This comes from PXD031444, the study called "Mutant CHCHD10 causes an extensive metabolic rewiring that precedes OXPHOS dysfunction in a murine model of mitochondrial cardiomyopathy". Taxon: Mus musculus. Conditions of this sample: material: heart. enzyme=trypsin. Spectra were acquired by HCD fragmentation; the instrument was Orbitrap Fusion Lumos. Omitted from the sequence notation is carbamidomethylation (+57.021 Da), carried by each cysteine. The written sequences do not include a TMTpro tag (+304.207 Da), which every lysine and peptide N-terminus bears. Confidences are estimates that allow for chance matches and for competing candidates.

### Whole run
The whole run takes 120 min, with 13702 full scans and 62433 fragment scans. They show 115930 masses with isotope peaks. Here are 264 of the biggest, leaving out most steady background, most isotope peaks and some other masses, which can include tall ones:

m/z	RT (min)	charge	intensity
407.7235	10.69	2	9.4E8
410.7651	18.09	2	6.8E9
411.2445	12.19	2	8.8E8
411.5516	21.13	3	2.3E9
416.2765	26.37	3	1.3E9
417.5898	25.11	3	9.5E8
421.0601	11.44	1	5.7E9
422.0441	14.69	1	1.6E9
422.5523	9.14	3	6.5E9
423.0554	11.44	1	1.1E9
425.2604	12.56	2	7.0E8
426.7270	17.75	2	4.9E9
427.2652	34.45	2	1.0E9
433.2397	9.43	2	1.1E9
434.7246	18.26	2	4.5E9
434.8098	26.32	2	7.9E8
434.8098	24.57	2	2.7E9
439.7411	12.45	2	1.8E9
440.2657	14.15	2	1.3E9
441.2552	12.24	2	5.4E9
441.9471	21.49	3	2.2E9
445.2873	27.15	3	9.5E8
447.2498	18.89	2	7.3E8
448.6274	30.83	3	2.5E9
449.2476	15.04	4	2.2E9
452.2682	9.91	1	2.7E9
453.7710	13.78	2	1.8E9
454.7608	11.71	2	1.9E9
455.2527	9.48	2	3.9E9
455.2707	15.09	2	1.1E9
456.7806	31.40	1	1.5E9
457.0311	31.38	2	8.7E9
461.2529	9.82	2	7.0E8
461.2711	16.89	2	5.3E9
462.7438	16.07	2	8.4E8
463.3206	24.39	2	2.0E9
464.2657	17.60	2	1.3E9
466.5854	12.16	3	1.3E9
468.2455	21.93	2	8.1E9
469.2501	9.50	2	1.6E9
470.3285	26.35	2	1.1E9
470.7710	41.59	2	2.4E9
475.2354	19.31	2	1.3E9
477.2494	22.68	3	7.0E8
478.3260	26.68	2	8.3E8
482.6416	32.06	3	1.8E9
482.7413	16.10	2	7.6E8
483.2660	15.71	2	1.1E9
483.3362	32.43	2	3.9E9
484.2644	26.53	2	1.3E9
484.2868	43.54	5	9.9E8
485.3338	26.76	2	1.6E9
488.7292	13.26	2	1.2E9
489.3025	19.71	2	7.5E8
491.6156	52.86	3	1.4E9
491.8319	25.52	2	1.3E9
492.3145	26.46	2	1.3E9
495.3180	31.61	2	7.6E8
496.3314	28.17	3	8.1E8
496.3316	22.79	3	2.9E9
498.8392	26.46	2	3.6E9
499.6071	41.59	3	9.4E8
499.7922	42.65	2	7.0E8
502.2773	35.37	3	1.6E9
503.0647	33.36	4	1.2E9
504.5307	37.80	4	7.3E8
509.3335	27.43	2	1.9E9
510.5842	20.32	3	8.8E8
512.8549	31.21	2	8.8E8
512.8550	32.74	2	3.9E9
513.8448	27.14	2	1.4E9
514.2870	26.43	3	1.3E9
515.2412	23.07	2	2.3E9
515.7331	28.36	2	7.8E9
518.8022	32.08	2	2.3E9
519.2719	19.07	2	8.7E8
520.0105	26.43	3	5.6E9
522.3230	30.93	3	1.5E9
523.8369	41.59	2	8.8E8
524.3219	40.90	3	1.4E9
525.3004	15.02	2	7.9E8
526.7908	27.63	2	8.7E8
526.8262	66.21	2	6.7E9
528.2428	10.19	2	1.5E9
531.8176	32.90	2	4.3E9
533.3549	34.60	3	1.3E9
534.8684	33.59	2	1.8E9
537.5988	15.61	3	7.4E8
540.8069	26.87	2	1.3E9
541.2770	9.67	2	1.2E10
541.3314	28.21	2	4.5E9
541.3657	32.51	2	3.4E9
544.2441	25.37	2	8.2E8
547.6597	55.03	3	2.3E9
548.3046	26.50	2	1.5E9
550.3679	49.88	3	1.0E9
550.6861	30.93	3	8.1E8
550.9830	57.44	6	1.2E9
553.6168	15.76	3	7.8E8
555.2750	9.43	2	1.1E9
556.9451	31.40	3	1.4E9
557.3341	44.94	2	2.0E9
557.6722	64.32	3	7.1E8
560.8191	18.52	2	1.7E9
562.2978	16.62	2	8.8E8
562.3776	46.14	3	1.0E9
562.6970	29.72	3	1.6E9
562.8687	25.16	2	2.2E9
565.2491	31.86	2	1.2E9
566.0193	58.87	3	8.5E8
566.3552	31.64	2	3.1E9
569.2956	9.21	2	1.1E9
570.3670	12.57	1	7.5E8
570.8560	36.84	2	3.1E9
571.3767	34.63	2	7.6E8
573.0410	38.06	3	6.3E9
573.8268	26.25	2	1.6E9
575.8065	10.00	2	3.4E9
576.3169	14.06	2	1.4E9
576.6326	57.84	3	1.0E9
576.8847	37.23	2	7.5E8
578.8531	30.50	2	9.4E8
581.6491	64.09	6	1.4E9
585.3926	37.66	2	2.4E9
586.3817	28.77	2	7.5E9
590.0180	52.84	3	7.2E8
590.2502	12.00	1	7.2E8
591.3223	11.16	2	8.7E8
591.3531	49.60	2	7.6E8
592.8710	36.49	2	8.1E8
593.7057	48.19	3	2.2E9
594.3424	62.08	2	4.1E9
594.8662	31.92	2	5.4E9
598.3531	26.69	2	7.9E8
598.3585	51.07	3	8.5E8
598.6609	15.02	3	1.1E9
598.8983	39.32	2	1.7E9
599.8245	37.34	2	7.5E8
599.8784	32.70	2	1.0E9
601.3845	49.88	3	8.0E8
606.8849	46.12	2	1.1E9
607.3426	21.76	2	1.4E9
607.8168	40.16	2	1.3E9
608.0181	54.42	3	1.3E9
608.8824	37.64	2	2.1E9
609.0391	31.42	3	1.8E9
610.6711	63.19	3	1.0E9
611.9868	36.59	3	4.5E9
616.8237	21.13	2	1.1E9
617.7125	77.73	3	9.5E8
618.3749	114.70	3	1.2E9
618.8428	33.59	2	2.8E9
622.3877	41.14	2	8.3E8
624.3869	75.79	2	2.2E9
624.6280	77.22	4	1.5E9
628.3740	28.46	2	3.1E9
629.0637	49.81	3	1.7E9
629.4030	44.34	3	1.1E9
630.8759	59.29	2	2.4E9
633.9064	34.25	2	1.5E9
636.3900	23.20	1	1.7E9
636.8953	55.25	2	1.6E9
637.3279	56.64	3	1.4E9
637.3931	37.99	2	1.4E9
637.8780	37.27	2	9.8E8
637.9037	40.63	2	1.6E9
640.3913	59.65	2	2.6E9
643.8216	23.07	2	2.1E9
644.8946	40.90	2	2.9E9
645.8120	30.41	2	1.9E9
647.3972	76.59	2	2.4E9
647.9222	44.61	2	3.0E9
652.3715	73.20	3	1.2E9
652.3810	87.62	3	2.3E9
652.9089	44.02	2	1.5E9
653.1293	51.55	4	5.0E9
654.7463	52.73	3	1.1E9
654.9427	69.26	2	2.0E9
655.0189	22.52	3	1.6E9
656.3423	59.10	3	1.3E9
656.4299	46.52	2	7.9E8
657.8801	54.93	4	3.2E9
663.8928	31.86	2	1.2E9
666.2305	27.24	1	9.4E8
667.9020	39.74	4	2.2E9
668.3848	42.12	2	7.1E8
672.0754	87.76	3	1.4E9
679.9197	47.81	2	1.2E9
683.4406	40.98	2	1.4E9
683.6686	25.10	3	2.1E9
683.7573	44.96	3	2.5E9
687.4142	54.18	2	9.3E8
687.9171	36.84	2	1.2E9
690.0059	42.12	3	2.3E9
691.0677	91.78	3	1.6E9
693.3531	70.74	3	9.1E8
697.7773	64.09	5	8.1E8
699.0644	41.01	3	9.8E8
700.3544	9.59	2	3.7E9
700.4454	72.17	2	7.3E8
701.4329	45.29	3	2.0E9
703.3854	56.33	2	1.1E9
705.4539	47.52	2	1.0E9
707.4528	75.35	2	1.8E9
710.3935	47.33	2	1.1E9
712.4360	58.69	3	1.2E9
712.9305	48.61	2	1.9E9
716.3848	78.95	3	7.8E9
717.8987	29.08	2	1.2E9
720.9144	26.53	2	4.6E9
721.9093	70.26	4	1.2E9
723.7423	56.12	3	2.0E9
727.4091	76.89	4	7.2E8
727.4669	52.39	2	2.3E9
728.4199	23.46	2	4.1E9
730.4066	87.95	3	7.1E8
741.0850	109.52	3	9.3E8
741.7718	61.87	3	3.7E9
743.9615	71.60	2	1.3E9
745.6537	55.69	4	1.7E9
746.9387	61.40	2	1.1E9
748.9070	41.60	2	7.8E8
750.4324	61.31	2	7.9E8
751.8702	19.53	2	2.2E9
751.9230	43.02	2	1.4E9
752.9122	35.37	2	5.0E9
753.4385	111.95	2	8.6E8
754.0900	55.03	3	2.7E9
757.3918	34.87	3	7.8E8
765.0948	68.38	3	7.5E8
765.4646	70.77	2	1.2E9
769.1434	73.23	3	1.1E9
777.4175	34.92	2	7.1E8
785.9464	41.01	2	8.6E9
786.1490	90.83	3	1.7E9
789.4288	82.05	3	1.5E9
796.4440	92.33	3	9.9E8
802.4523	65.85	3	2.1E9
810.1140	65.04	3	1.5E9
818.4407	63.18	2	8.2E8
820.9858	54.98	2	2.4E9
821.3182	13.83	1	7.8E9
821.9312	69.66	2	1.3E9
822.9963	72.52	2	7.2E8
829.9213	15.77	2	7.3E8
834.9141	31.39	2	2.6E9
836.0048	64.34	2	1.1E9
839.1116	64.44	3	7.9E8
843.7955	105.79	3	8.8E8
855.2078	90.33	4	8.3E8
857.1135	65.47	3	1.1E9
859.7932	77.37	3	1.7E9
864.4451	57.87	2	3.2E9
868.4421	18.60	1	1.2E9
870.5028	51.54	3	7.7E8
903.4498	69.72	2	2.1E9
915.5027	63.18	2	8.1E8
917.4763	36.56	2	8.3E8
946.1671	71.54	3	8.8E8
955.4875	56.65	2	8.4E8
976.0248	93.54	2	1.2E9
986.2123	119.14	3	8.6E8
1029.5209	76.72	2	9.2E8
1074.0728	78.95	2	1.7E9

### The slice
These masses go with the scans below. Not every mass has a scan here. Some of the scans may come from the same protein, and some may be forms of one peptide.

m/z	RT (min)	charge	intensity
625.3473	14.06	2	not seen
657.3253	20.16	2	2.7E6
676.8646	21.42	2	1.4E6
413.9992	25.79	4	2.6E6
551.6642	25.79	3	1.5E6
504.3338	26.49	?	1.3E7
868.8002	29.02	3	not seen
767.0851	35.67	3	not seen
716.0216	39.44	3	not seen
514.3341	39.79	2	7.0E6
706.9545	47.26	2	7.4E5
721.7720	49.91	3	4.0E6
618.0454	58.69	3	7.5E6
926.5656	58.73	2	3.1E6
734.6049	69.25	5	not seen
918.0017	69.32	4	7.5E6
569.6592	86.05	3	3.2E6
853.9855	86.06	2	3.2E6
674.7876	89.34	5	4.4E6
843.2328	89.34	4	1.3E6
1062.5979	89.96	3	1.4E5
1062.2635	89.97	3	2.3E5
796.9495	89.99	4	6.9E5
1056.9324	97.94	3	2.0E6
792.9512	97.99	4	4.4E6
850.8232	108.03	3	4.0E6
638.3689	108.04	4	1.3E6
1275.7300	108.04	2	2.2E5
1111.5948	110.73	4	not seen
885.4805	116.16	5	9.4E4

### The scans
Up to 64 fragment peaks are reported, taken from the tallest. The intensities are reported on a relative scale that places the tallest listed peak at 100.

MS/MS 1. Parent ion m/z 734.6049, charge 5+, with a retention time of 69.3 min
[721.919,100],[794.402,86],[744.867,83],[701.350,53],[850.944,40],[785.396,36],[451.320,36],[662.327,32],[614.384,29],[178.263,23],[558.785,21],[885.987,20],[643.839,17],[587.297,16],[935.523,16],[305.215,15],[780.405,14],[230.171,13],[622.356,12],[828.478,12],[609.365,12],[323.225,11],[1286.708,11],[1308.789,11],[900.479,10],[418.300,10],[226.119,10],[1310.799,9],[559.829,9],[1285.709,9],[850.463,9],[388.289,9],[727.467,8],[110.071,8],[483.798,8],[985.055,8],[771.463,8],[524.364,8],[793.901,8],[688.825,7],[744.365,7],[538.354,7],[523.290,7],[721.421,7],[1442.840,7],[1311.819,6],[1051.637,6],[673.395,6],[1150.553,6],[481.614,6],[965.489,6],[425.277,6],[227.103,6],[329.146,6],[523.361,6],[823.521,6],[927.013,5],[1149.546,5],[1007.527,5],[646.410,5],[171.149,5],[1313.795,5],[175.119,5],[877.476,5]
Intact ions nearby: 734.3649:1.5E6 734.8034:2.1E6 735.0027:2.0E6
Call: DRPQEADGIDSVIVVDNVPQVGPDRLEK 0.99
Source protein: Eukaryotic translation initiation factor 3 subunit B (Eif3b, Q8JZQ9)
Annotated peaks: 721.919: y10++; 794.402: b12++; 744.867: b11++; 701.350: b10++; 850.944: b13++; 785.396: b12-H2O++; 451.320: y1+; 558.785: b7++; 885.987: y13++; 643.839: b9++; 587.297: b8++; 935.523: y14++; 305.215: cleaved tag; 828.478: y12++; 609.365: y8++; 900.479: b14++; 226.119: int(PQ); 559.829: y7++; 985.055: y15++; 1442.840: y10+; 673.395: b3+; 481.614: y10+++; 425.277: y4++; 329.146: int(QEA); 927.013: y14-NH3++; 1007.527: b16++; 877.476: y13-NH3++

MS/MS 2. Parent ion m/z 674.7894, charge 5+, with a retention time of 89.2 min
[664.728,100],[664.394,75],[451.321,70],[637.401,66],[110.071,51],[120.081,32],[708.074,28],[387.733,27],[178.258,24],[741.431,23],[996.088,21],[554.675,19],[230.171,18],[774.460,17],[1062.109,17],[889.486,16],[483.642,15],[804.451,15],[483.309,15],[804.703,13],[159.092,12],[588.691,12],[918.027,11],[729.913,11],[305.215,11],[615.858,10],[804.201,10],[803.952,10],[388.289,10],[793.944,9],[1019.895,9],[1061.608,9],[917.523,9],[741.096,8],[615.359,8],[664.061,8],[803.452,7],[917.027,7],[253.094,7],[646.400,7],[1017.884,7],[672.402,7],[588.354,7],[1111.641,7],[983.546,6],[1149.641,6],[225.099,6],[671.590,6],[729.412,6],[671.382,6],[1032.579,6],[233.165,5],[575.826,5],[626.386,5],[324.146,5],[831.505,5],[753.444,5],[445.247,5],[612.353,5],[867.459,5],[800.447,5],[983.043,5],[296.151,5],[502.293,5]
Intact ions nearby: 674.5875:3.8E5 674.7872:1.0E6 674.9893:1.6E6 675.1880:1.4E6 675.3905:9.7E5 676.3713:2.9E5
Call: KKYDVDTLDMVFLDHWK 0.99
Source protein: Catechol O-methyltransferase (Comt, O88587)
Annotated peaks: 664.728: b9+++ isotope; 664.394: b9+++; 451.321: y1+; 637.401: y2+; 110.071: H immonium; 120.081: F immonium; 708.074: b10+++; 387.733: y3++; 996.088: b9++; 554.675: b6+++; 774.460: y3+; 1062.109: b10++ isotope; 889.486: y4+; 483.642: b4+++ isotope; 483.309: b4+++; 159.092: W immonium; 588.691: b7+++ isotope; 305.215: cleaved tag; 615.858: y7-H2O++; 1061.608: b10++; 741.096: b11+++; 253.094: int(DH); 588.354: b7+++; 1149.641: y6+; 225.099: int(DH-CO); 671.382: precursor-NH3^5; 324.146: int(HW); 831.505: b6++; 445.247: y4++; 296.151: int(HW-CO)

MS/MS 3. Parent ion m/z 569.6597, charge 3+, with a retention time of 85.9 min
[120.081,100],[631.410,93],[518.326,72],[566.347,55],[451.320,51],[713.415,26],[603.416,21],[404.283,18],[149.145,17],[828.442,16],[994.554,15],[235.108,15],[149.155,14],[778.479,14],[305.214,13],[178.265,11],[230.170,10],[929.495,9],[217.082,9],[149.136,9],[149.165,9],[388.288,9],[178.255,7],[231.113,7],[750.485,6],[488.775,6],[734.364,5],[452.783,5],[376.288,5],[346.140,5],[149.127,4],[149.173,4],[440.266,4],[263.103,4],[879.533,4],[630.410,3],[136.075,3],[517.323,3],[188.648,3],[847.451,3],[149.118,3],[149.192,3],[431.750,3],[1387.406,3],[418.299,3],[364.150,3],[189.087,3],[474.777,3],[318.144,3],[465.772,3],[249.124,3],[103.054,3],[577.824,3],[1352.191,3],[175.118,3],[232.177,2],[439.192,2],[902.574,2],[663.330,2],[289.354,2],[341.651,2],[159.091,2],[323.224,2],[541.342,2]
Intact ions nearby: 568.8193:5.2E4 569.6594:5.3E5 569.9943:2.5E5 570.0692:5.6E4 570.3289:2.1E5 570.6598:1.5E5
Call: VNLFTDFDK 0.99
Source protein: Eukaryotic translation initiation factor 3 subunit B (Eif3b, Q8JZQ9)
Annotated peaks: 120.081: F immonium; 631.410: b3+; 518.326: b2+; 566.347: y2+; 451.320: y1+; 713.415: y3+; 603.416: a3+; 404.283: b1+; 828.442: y4+; 994.554: b6+; 235.108: int(DF-CO); 778.479: b4+; 305.214: cleaved tag; 929.495: y5+; 217.082: int(TD); 231.113: int(FT-H2O); 750.485: a4+; 376.288: a1+; 346.140: int(FTD-H2O); 263.103: int(DF); 879.533: b5+; 364.150: int(FTD); 189.087: int(TD-CO); 249.124: int(FT)

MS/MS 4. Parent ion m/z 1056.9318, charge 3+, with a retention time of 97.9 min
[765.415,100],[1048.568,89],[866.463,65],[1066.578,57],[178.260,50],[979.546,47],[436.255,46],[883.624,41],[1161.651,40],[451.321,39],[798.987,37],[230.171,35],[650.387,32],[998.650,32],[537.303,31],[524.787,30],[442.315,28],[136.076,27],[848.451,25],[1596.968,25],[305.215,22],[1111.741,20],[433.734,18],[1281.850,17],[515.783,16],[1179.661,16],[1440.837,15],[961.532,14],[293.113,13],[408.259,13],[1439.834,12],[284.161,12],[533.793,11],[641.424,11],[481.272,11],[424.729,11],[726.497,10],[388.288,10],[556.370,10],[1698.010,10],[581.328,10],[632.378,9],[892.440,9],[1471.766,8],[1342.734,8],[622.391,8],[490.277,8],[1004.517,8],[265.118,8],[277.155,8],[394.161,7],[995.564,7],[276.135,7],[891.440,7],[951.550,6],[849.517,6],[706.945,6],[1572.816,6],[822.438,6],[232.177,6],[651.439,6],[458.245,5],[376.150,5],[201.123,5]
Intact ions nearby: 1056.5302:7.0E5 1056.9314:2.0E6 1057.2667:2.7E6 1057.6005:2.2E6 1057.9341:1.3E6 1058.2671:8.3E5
Call: MTLDTLSIYETPSMGLLDKK 0.99
Source protein: Eukaryotic translation initiation factor 3 subunit B (Eif3b, Q8JZQ9)
Annotated peaks: 765.415: b4+; 1048.568: b7-H2O+; 866.463: b5+; 1066.578: b7+; 979.546: b6+; 436.255: b1+; 883.624: y2+; 1161.651: b8-H2O+; 451.321: y1+; 798.987: y9++; 650.387: b3+; 998.650: y3+; 537.303: b2+; 442.315: y2++; 136.076: Y immonium; 848.451: b5-H2O+; 1596.968: y9+; 305.215: cleaved tag; 1111.741: y4+; 1281.850: y6+; 1179.661: b8+; 961.532: b6-H2O+; 293.113: int(YE); 408.259: a1+; 641.424: y6++; 556.370: y4++; 1698.010: y10+; 632.378: b3-H2O+; 1471.766: b10+; 1342.734: b9+; 622.391: a3+; 265.118: int(YE-CO); 277.155: int(IY); 394.161: int(YET); 995.564: y12++; 951.550: a6+; 849.517: y10++; 706.945: y7++; 1572.816: b11+; 376.150: int(YET-H2O); 201.123: int(LS)

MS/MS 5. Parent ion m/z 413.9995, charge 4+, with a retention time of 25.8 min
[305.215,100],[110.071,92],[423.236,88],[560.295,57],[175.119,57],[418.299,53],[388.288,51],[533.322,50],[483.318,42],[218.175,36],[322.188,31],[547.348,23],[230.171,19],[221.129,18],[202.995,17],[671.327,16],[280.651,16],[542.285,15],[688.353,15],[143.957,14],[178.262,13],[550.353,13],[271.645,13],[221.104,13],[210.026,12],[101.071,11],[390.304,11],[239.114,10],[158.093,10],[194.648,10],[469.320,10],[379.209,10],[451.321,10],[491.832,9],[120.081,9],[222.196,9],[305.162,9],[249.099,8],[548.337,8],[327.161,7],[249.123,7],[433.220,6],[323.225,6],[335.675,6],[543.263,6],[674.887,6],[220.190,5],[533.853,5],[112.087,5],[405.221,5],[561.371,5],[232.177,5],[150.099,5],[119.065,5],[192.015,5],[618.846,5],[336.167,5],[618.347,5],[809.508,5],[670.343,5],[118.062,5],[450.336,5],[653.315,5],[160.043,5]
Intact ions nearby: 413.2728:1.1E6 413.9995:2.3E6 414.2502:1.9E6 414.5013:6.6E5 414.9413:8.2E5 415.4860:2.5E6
Call: LDKQHTFR 0.99
Source protein: Eukaryotic translation initiation factor 3 subunit B (Eif3b, Q8JZQ9)
Annotated peaks: 305.215: cleaved tag; 110.071: H immonium; 423.236: y3+; 560.295: y4+; 175.119: y1+; 418.299: b1+; 533.322: b2+; 483.318: b3++; 322.188: y2+; 547.348: b4++; 221.129: int(TF-CO); 671.327: y5-NH3+; 280.651: y4++; 542.285: y4-H2O+; 688.353: y5+; 271.645: y4-H2O++; 221.104: int(HT-H2O); 101.071: Q immonium; 390.304: a1+; 239.114: int(HT); 158.093: y1-NH3+; 120.081: F immonium; 305.162: y2-NH3+; 548.337: int(DK); 249.123: int(TF); 335.675: y5-H2O++; 543.263: y4-NH3+; 112.087: R-NH3 immonium; 405.221: y3-H2O+; 561.371: int(KQ); 618.846: y7++ isotope; 336.167: y5-NH3++; 618.347: y7++; 670.343: y5-H2O+

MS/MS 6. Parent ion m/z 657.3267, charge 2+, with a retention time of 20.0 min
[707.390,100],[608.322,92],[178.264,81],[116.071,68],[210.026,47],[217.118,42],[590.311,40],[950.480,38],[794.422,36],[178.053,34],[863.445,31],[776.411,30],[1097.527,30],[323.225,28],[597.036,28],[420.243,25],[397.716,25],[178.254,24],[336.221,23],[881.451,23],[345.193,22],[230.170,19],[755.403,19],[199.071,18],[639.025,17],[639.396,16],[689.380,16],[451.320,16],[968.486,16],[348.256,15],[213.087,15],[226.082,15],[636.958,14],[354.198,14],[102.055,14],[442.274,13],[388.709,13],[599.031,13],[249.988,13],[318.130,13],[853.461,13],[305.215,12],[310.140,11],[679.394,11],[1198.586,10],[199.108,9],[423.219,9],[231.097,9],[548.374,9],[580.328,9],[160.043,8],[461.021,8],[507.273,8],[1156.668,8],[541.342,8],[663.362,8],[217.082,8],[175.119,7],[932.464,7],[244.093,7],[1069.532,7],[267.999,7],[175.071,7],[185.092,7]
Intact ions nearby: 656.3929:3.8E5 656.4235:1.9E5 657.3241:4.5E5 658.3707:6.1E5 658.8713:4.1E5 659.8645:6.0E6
Call: DSTVSSSETP 0.99
Source protein: FAS-associated death domain protein (Fadd, Q61160)
Annotated peaks: 707.390: b4+; 608.322: b3+; 116.071: y1+; 217.118: y2+; 590.311: b3-H2O+; 950.480: b7-H2O+; 794.422: b5+; 863.445: b6-H2O+; 776.411: b5-H2O+; 1097.527: b8+; 420.243: b1+; 881.451: b6+; 199.071: int(SE-H2O); 689.380: b4-H2O+; 968.486: b7+; 213.087: int(ET-H2O); 102.055: E immonium; 318.130: int(SET); 853.461: a6+; 305.215: cleaved tag; 679.394: a4+; 1198.586: b9+; 199.108: y2-H2O+; 231.097: int(ET); 580.328: a3+; 507.273: b2+; 217.082: int(SE); 1069.532: a8+; 175.071: int(SS)

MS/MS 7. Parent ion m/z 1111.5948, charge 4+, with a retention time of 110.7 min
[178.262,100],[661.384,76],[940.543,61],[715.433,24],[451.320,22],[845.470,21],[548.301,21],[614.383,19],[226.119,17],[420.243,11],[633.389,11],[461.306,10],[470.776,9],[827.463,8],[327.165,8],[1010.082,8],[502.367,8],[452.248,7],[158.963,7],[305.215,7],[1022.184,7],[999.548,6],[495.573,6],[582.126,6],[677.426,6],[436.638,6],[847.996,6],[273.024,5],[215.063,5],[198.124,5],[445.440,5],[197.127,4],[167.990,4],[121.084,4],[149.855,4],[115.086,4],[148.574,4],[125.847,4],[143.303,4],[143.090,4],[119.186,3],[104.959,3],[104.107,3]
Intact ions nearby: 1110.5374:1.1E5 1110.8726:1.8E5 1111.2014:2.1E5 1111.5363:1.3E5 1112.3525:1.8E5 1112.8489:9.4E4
Call: DQIPSPGLMVFPKPQTALEYTFSMSEPQTYK 0.90
Source protein: Sodium/potassium-transporting ATPase subunit beta-3 (Atp1b3, P97370)
Annotated peaks: 661.384: b3+; 940.543: y5+; 715.433: y3+; 451.320: y1+; 845.470: b5+; 548.301: b2+; 614.383: y2+; 226.119: int(PQ); 420.243: b1+; 633.389: a3+; 470.776: y5++; 827.463: b5-H2O+; 327.165: int(PQT); 1010.082: b13++; 452.248: int(PSPGL); 305.215: cleaved tag; 999.548: b7+; 198.124: int(PQ-CO)

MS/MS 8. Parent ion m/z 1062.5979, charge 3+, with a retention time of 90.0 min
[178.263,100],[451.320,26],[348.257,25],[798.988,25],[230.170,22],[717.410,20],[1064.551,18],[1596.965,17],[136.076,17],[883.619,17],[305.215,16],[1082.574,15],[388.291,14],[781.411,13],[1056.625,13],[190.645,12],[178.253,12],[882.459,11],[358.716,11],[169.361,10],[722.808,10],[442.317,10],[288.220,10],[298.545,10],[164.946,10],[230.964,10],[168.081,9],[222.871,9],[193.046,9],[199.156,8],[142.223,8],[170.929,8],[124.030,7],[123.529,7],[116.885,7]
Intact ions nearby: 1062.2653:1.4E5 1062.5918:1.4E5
Call: M(+15.99)TLDTLSIYETPSMGLLDKK via the M+1 peak 0.90
Source protein: Eukaryotic translation initiation factor 3 subunit B (Eif3b, Q8JZQ9)
Annotated peaks: 451.320: y1+; 798.988: y9++; 717.410: b4-CH4SO+; 1596.965: y9+; 136.076: Y immonium; 883.619: y2+; 305.215: cleaved tag; 1082.574: b7+; 781.411: b4+; 882.459: b5+; 442.317: y2++

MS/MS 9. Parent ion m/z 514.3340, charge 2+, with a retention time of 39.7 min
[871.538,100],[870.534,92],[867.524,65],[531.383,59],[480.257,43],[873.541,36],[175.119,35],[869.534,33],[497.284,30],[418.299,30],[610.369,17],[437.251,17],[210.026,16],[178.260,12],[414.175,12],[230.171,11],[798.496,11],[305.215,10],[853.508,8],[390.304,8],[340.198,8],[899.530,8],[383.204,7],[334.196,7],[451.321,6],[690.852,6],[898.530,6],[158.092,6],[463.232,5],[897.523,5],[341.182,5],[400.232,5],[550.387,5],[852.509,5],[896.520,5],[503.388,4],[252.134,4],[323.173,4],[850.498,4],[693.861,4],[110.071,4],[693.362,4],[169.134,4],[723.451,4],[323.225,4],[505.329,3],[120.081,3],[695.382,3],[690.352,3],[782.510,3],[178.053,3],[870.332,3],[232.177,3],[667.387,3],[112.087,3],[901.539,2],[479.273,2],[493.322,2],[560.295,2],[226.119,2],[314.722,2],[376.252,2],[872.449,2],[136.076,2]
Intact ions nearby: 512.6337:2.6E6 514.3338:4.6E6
Call: LLPPGAR 0.75
Source protein: Catechol O-methyltransferase (Comt, O88587) (or a close relative), if the peptide is right
Annotated peaks: 531.383: b2+; 480.257: y5-NH3+; 175.119: y1+; 497.284: y5+; 418.299: b1+; 610.369: y6+; 305.215: cleaved tag; 390.304: a1+; 383.204: y4-NH3+; 158.092: y1-NH3+; 400.232: y4+; 503.388: a2+; 252.134: int(PPG); 323.173: int(PPGA); 505.329: precursor-H2O++; 782.510: b5+; 112.087: R-NH3 immonium; 226.119: int(PGA)

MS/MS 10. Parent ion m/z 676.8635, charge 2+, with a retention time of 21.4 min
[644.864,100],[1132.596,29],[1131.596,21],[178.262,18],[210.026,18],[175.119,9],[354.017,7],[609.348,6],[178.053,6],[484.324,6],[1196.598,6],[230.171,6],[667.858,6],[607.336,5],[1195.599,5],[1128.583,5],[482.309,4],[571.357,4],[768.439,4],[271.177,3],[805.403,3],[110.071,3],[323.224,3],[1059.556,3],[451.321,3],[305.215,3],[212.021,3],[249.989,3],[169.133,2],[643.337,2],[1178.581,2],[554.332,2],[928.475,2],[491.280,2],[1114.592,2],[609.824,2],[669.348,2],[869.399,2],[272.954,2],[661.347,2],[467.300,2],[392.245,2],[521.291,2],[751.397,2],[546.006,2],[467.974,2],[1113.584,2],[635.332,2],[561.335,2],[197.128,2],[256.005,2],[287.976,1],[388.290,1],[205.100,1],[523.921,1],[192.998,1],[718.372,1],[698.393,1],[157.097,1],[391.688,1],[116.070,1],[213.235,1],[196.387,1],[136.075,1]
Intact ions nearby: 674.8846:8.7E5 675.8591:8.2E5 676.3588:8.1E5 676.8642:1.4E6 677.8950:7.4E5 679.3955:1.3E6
Call: SENM(+15.99)SPVLR 0.90
Source protein: FAS-associated death domain protein (Fadd, Q61160)
Annotated peaks: 644.864: precursor-CH4SO++; 175.119: y1+; 484.324: y4+; 667.858: precursor-H2O++; 607.336: a3+; 571.357: y5+; 768.439: y7-CH4SO+; 271.177: y2-NH3+; 805.403: b5-CH4SO+; 305.215: cleaved tag; 554.332: y5-NH3+; 869.399: b5+; 467.300: y4-NH3+; 392.245: b1+; 521.291: b2+; 635.332: b3+; 718.372: b4-CH4SO+

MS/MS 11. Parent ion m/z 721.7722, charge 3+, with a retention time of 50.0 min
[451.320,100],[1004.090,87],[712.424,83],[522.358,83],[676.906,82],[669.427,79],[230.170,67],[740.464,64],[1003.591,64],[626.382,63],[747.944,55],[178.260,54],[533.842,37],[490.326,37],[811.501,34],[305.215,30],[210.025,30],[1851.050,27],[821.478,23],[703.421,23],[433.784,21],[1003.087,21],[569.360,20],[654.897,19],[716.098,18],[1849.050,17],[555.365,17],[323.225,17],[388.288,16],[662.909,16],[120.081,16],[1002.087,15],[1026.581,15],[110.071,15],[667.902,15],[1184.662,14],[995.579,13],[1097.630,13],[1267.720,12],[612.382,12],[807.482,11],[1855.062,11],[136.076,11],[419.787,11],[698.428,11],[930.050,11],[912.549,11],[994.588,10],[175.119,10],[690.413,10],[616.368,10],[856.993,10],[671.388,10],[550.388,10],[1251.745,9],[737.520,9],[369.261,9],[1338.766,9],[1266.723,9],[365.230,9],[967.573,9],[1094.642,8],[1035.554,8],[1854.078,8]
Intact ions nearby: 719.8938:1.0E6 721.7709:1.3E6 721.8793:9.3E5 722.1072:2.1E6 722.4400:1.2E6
Call: KELSANTAAFAK 0.99
Source protein: Sorting nexin-2 (Snx2, Q9CWK8)
Annotated peaks: 451.320: y1+; 712.424: b8++; 522.358: y2+; 676.906: b7++; 669.427: y3+; 740.464: y4+; 626.382: b6++; 747.944: b9++; 533.842: b4++; 490.326: b3++; 811.501: y5+; 305.215: cleaved tag; 821.478: b10++; 703.421: b8-H2O++; 433.784: b2++; 569.360: b5++; 716.098: precursor-NH3+++; 120.081: F immonium; 667.902: b7-H2O++; 1184.662: y9+; 1097.630: y8+; 912.549: y6+; 856.993: b11++; 1251.745: b6+; 737.520: b1+; 369.261: b1++

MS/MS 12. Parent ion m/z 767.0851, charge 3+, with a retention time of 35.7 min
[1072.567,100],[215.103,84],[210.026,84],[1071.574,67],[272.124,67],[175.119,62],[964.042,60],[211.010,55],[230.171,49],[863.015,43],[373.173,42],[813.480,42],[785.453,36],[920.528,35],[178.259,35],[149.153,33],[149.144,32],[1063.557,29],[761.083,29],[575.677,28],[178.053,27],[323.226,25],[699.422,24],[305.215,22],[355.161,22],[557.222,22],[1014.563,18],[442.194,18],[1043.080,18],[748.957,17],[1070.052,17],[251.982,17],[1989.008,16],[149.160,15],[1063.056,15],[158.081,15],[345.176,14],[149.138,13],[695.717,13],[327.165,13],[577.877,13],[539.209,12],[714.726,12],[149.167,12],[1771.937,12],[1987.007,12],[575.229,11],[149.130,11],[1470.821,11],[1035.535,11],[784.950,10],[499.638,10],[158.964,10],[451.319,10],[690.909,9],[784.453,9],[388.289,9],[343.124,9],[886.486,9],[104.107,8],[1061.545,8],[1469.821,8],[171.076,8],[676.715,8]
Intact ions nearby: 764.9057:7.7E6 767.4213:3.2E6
Call: no peptide assigned

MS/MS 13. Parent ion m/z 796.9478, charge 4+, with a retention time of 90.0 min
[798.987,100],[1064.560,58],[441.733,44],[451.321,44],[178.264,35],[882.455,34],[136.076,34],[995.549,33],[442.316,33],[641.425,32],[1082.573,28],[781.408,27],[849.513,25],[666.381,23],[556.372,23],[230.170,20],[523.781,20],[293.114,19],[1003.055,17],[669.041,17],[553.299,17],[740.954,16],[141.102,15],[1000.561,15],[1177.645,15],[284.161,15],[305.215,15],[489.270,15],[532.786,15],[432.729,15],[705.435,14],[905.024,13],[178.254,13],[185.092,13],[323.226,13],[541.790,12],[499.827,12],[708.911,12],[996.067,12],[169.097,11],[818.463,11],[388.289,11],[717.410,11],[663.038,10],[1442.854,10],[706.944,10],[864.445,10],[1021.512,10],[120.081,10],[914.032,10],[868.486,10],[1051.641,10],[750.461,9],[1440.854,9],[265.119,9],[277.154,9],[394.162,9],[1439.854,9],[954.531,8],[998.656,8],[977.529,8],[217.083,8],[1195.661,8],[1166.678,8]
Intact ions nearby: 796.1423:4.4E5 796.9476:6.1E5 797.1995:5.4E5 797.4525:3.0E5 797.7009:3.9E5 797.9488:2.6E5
Against scan 4, the neutral mass is about 15.99 Da heavier. Shared peaks include scan 4's y1+, y2++, y3+, y4++, y6++, y7++, y9++ and y10++. Moved by the same mass: scan 4's b2+ to 553.299, b3+ to 666.381, b4+ to 781.408, b5+ to 882.455, b6+ to 995.549.
Call: M(+15.99)TLDTLSIYETPSMGLLDKK 0.99
Source protein: Eukaryotic translation initiation factor 3 subunit B (Eif3b, Q8JZQ9)
Annotated peaks: 798.987: y9++; 1064.560: b7-H2O+; 451.321: y1+; 882.455: b5+; 136.076: Y immonium; 995.549: b6+; 442.316: y2++; 641.425: y6++; 1082.573: b7+; 781.408: b4+; 849.513: y10++; 666.381: b3+; 556.372: y4++; 293.114: int(YE); 553.299: b2+; 1177.645: b8-H2O+; 305.215: cleaved tag; 905.024: y11-H2O++; 185.092: int(PS); 499.827: y3++; 818.463: b5-CH4SO+; 717.410: b4-CH4SO+; 706.944: y7++; 864.445: b5-H2O+; 914.032: y11++; 750.461: y8++; 265.119: int(YE-CO); 277.154: int(IY); 394.162: int(YET); 998.656: y3+; 977.529: b6-H2O+; 217.083: int(DT); 1195.661: b8+

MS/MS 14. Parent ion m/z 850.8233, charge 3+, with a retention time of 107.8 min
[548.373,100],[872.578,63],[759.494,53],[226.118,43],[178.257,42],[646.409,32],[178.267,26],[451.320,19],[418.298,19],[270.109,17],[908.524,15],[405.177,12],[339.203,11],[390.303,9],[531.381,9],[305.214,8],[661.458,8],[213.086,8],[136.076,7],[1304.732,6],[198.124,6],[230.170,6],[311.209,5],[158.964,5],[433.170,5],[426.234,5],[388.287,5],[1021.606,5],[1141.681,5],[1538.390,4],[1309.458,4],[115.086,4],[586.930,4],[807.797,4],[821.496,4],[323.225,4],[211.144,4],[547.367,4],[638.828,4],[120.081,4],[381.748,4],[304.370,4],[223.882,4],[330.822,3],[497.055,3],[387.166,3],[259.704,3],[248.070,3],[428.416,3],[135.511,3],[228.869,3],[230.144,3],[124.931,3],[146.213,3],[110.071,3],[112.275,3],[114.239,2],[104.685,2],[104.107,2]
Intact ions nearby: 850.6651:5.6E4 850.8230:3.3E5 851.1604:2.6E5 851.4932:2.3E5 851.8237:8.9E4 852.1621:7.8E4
Call: IIDLIPDGYPQISCLPK 0.99
Source protein: Sodium/potassium-transporting ATPase subunit beta-3 (Atp1b3, P97370)
Annotated peaks: 548.373: y2+; 872.578: b5+; 759.494: b4+; 226.118: int(PQ); 646.409: b3+; 451.320: y1+; 418.298: b1+; 270.109: int(PDG); 908.524: y5+; 339.203: int(PQI); 390.303: a1+; 531.381: b2+; 305.214: cleaved tag; 661.458: y3+; 213.086: int(PD); 136.076: Y immonium; 1304.732: b9+; 198.124: int(PQ-CO); 433.170: int(PDGY); 426.234: int(PQIS); 1021.606: y6+; 1141.681: b8+; 211.144: int(IP); 248.070: int(SC)

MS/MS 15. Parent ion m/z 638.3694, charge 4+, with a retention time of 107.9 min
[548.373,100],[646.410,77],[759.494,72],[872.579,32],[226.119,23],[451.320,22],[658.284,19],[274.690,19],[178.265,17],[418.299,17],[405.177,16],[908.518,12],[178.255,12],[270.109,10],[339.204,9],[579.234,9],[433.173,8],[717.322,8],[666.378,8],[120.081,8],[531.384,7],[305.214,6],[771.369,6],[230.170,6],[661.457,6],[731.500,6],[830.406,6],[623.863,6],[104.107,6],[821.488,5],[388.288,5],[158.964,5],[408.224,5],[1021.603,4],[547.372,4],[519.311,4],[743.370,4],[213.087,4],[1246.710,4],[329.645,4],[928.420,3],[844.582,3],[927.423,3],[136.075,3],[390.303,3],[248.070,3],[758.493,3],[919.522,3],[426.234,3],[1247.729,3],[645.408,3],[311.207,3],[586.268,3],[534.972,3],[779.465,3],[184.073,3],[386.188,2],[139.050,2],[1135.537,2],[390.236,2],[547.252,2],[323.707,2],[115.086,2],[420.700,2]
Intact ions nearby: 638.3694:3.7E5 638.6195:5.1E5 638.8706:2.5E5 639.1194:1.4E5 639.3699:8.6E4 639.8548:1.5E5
The same neutral mass as scan 14, in a different charge state and at about the same time. Shared peaks include scan 14's b3+, b4+, b5+, y1+, y2+, y3+, y5+ and y6+.
Call: IIDLIPDGYPQISCLPK 0.99
Source protein: Sodium/potassium-transporting ATPase subunit beta-3 (Atp1b3, P97370)
Annotated peaks: 548.373: y2+; 646.410: b3+; 759.494: b4+; 872.579: b5+; 226.119: int(PQ); 451.320: y1+; 658.284: int(PDGYPQ); 274.690: y2++; 418.299: b1+; 908.518: y5+; 270.109: int(PDG); 339.204: int(PQI); 433.173: int(PDGY); 531.384: b2+; 305.214: cleaved tag; 661.457: y3+; 731.500: a4+; 623.863: y8++; 821.488: y4+; 1021.603: y6+; 213.087: int(PD); 1246.710: y8+; 844.582: a5+; 136.075: Y immonium; 390.303: a1+; 248.070: int(SC); 426.234: int(PQIS); 586.268: int(PQISC)

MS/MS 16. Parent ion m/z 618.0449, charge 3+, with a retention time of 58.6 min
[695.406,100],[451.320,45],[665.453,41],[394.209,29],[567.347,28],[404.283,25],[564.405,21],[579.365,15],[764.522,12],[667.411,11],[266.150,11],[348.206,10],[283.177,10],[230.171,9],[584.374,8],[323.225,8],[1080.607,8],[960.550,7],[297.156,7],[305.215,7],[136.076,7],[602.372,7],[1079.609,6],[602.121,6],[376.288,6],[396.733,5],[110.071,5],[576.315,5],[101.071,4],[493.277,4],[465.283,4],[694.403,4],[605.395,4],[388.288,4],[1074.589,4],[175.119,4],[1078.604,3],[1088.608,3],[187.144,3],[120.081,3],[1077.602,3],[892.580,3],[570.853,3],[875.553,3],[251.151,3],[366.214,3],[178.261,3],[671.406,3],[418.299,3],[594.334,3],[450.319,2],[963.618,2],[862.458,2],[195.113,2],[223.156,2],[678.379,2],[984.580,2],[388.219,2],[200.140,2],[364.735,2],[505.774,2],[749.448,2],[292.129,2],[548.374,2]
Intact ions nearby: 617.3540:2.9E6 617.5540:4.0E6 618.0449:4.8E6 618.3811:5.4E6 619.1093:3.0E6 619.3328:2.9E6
Call: VYQPPAQVTLK 0.99
Source protein: Intercellular adhesion molecule 2 (Icam2, P35330)
Annotated peaks: 695.406: b3+; 451.320: y1+; 665.453: y3+; 394.209: int(QPPA); 567.347: b2+; 404.283: b1+; 564.405: y2+; 579.365: y8++; 764.522: y4+; 667.411: a3+; 266.150: int(PPA); 960.550: b6+; 297.156: int(PAQ); 305.215: cleaved tag; 136.076: Y immonium; 376.288: a1+; 101.071: Q immonium; 493.277: int(PPAQV); 1088.608: b7+; 892.580: y5+; 570.853: y8-NH3++; 875.553: y5-NH3+; 963.618: y6+; 195.113: int(PP); 678.379: b3-NH3+; 292.129: int(YQ)

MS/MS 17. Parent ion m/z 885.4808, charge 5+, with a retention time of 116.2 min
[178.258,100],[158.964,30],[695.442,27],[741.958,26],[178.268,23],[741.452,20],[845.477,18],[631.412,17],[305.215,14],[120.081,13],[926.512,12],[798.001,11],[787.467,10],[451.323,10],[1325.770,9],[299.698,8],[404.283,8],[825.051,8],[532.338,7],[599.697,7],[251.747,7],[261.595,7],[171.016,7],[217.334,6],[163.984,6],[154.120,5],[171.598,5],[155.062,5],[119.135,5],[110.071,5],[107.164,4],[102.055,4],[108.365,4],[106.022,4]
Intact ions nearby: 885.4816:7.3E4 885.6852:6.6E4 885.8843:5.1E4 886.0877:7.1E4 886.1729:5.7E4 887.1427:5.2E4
Relative to scan 3, this peptide measures about 2716.41 Da heavier. Shared peaks include scan 3's b1+, b3+ and y1+.
Call: VNLFTDFDKYMTISDEWDIPEKQPFK 0.90
Source protein: Eukaryotic translation initiation factor 3 subunit B (Eif3b, Q8JZQ9)
Annotated peaks: 695.442: y3+; 741.958: y7++ isotope; 741.452: y7++; 631.412: b3+; 305.215: cleaved tag; 120.081: F immonium; 926.512: b10++; 798.001: y8++; 787.467: int(PEKQ); 451.323: y1+; 299.698: y2++; 404.283: b1+; 532.338: y8+++; 102.055: E immonium

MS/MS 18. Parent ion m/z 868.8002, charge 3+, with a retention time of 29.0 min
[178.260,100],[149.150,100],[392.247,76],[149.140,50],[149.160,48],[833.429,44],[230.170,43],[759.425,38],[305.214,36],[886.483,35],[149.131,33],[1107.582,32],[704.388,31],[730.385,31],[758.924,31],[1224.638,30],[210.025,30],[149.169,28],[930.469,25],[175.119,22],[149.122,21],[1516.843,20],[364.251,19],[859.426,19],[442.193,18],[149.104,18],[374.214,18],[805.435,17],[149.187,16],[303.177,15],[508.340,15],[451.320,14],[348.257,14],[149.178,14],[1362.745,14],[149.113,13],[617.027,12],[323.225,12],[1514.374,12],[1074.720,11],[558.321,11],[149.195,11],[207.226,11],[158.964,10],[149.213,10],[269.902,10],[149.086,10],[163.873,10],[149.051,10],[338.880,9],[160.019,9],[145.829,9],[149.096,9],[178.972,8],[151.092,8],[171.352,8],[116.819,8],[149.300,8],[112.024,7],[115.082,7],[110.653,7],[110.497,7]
Call: SPSQEPSAPGKAEAVGEQAR 0.99
Source protein: Eukaryotic translation initiation factor 3 subunit B (Eif3b, Q8JZQ9)
Annotated peaks: 392.247: b1+; 833.429: b5+; 759.425: y12++ isotope; 305.214: cleaved tag; 886.483: y15++; 1107.582: b17-NH3++; 704.388: b4+; 730.385: y7+; 758.924: y12++; 175.119: y1+; 1516.843: y12+; 364.251: a1+; 859.426: y8+; 442.193: int(PSQE); 374.214: y3+; 805.435: a5+; 558.321: b3-H2O+

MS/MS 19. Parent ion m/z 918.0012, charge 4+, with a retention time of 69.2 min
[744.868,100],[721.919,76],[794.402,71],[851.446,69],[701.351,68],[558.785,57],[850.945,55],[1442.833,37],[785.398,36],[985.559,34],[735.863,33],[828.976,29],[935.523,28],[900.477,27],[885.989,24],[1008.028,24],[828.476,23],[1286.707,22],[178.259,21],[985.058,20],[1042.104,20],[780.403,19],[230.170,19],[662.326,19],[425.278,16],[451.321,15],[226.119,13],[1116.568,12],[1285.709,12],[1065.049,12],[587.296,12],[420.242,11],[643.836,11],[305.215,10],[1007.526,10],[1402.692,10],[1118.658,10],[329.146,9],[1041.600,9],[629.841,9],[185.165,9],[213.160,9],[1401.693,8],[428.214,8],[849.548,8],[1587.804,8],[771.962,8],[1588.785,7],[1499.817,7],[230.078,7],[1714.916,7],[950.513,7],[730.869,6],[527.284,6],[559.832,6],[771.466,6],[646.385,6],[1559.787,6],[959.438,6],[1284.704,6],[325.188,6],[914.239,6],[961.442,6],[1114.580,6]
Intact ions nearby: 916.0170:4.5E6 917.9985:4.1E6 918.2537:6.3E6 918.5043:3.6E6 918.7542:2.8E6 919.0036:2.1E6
The same neutral mass as scan 1, at another charge and at about the same time. Recurring here: that scan's y4++, y7++, y10+, y10++, y12++, y13++, y14++ and y15++.
Call: DRPQEADGIDSVIVVDNVPQVGPDRLEK 0.99
Source protein: Eukaryotic translation initiation factor 3 subunit B (Eif3b, Q8JZQ9)
Annotated peaks: 744.868: b11++; 721.919: y10++; 794.402: b12++; 851.446: b13++ isotope; 701.351: b10++; 558.785: b7++; 850.945: b13++; 1442.833: y10+; 785.398: b12-H2O++; 985.559: y15++ isotope; 735.863: b11-H2O++; 828.976: y12++ isotope; 935.523: y14++; 900.477: b14++; 885.989: y13++; 1008.028: b16++ isotope; 828.476: y12++; 985.058: y15++; 1042.104: y16++ isotope; 425.278: y4++; 451.321: y1+; 226.119: int(PQ); 1116.568: b7+; 587.296: b8++; 420.242: b1+; 643.836: b9++; 305.215: cleaved tag; 1007.526: b16++; 1402.692: b10+ isotope; 1118.658: y7+; 329.146: int(QEA); 1041.600: y16++; 185.165: int(VI-CO); 213.160: int(VI); 1401.693: b10+; 428.214: int(VVDN); 849.548: y4+; 1587.804: b12+; 230.078: int(DN); 559.832: y7++; 325.188: int(VPQ)

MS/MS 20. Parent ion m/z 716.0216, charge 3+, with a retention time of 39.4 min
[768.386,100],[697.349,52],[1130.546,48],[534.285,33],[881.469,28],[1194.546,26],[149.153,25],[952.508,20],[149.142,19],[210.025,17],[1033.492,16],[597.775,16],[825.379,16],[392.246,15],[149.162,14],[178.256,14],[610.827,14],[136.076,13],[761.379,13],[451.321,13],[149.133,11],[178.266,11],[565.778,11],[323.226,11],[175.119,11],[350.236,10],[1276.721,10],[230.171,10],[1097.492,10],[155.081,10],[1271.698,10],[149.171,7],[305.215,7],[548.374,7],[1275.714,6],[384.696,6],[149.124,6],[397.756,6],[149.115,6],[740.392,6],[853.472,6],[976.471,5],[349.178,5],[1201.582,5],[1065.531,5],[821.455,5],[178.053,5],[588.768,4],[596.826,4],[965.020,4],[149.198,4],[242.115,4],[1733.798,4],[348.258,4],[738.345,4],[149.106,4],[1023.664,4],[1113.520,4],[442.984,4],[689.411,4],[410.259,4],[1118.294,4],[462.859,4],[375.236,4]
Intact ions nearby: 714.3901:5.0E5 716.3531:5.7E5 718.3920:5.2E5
Call: GGDYALAPGSQSSEM(+15.99)SLR 0.99
Source protein: H-2 class I histocompatibility antigen, D-B alpha chain (H2-D1, P01899) (or a close relative)
Annotated peaks: 768.386: b5+; 697.349: b4+; 1130.546: y11-CH4SO+; 534.285: b3+; 881.469: b6+; 1194.546: y11+; 952.508: b7+; 1033.492: y10-CH4SO+; 597.775: y11++; 825.379: y7+; 136.076: Y immonium; 761.379: y7-CH4SO+; 565.778: y11-CH4SO++; 175.119: y1+; 1097.492: y10+; 155.081: int(PG); 305.215: cleaved tag; 740.392: a5+; 853.472: a6+; 976.471: y9-CH4SO+; 1201.582: y12-CH4SO+; 588.768: y11-H2O++; 242.115: int(PGS); 738.345: y6+; 375.236: y3+

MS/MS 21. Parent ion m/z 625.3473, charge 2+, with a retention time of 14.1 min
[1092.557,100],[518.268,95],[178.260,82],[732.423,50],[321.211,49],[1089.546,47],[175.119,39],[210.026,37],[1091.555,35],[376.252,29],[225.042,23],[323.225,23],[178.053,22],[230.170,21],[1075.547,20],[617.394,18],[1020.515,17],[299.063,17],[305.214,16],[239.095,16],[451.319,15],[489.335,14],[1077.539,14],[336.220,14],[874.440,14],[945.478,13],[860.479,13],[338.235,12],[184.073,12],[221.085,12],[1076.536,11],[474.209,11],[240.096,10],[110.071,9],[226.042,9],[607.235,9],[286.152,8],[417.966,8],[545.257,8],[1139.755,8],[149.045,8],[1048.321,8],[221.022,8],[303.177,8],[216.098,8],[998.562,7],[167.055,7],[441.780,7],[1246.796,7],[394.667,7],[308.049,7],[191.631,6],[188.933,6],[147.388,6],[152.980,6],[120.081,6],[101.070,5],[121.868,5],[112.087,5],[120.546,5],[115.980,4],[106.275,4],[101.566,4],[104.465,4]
Call: ALQDQSQR 0.99
Source protein: Protein SCAI (Scai, Q8C8N2)
Annotated peaks: 518.268: y4+; 732.423: b4+; 175.119: y1+; 376.252: b1+; 617.394: b3+; 305.214: cleaved tag; 489.335: b2+; 874.440: y7+; 860.479: b5+; 286.152: y2-NH3+; 303.177: y2+; 101.070: Q immonium; 112.087: R-NH3 immonium

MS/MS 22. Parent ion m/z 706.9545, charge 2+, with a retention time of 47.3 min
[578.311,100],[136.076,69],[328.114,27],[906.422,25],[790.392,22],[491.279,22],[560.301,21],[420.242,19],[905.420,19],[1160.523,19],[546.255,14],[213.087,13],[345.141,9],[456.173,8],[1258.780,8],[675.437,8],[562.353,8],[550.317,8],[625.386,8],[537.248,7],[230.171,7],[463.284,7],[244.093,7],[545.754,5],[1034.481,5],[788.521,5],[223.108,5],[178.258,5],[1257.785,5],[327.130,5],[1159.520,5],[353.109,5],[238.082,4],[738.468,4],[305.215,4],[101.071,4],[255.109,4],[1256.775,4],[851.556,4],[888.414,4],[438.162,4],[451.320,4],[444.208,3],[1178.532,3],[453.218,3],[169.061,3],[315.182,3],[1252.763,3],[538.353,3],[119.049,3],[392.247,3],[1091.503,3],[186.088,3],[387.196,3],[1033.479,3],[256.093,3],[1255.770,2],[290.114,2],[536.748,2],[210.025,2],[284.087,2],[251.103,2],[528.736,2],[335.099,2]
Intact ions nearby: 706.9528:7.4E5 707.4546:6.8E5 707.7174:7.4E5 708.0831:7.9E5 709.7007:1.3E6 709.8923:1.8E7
Call: not identified

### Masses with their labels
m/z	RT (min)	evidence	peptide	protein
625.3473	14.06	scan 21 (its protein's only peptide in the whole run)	ALQDQSQR	Scai (rests on one peptide)
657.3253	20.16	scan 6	DSTVSSSETP	Fadd
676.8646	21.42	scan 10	SENM(+15.99)SPVLR	Fadd
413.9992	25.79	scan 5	LDKQHTFR	Eif3b
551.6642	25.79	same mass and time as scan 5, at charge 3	LDKQHTFR	Eif3b
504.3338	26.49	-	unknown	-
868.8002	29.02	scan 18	SPSQEPSAPGKAEAVGEQAR	Eif3b
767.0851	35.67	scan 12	unknown	-
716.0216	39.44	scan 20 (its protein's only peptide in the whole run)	GGDYALAPGSQSSEM(+15.99)SLR	H2-D1 (or a close relative) (rests on one peptide)
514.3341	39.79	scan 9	LLPPGAR (uncertain)	Comt (or a close relative), if the peptide is right
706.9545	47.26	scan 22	unknown	-
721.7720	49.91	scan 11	KELSANTAAFAK	Snx2
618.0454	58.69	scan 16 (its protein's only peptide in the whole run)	VYQPPAQVTLK	Icam2 (rests on one peptide)
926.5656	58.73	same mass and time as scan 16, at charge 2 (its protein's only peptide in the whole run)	VYQPPAQVTLK	Icam2 (rests on one peptide)
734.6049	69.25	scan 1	DRPQEADGIDSVIVVDNVPQVGPDRLEK	Eif3b
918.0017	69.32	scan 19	DRPQEADGIDSVIVVDNVPQVGPDRLEK	Eif3b
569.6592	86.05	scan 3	VNLFTDFDK	Eif3b
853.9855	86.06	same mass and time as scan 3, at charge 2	VNLFTDFDK	Eif3b
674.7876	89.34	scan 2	KKYDVDTLDMVFLDHWK	Comt
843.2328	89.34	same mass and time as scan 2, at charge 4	KKYDVDTLDMVFLDHWK	Comt
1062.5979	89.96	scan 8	M(+15.99)TLDTLSIYETPSMGLLDKK via the M+1 peak	Eif3b
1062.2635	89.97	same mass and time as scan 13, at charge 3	M(+15.99)TLDTLSIYETPSMGLLDKK	Eif3b
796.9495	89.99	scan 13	M(+15.99)TLDTLSIYETPSMGLLDKK	Eif3b
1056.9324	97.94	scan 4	MTLDTLSIYETPSMGLLDKK	Eif3b
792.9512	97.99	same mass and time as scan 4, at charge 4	MTLDTLSIYETPSMGLLDKK	Eif3b
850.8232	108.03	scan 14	IIDLIPDGYPQISCLPK	Atp1b3
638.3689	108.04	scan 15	IIDLIPDGYPQISCLPK	Atp1b3
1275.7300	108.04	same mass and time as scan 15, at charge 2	IIDLIPDGYPQISCLPK	Atp1b3
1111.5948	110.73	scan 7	DQIPSPGLMVFPKPQTALEYTFSMSEPQTYK	Atp1b3
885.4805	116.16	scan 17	VNLFTDFDKYMTISDEWDIPEKQPFK	Eif3b

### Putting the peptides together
- Scans 1, 3, 4, 5, 8, 13, 17, 18 and 19: 6 peptides of Eukaryotic translation initiation factor 3 subunit B (Eif3b, Q8JZQ9). These scans cover residues 88-107, 164-191, 244-277 and 430-449 of its 803 residues.
- Scans 6 and 10: 2 peptides of FAS-associated death domain protein (Fadd, Q61160). These scans cover residues 187-205 of its 205 residues.
- Scans 7, 14 and 15: 2 peptides of Sodium/potassium-transporting ATPase subunit beta-3 (Atp1b3, P97370). These scans cover residues 74-104 and 178-194 of its 278 residues.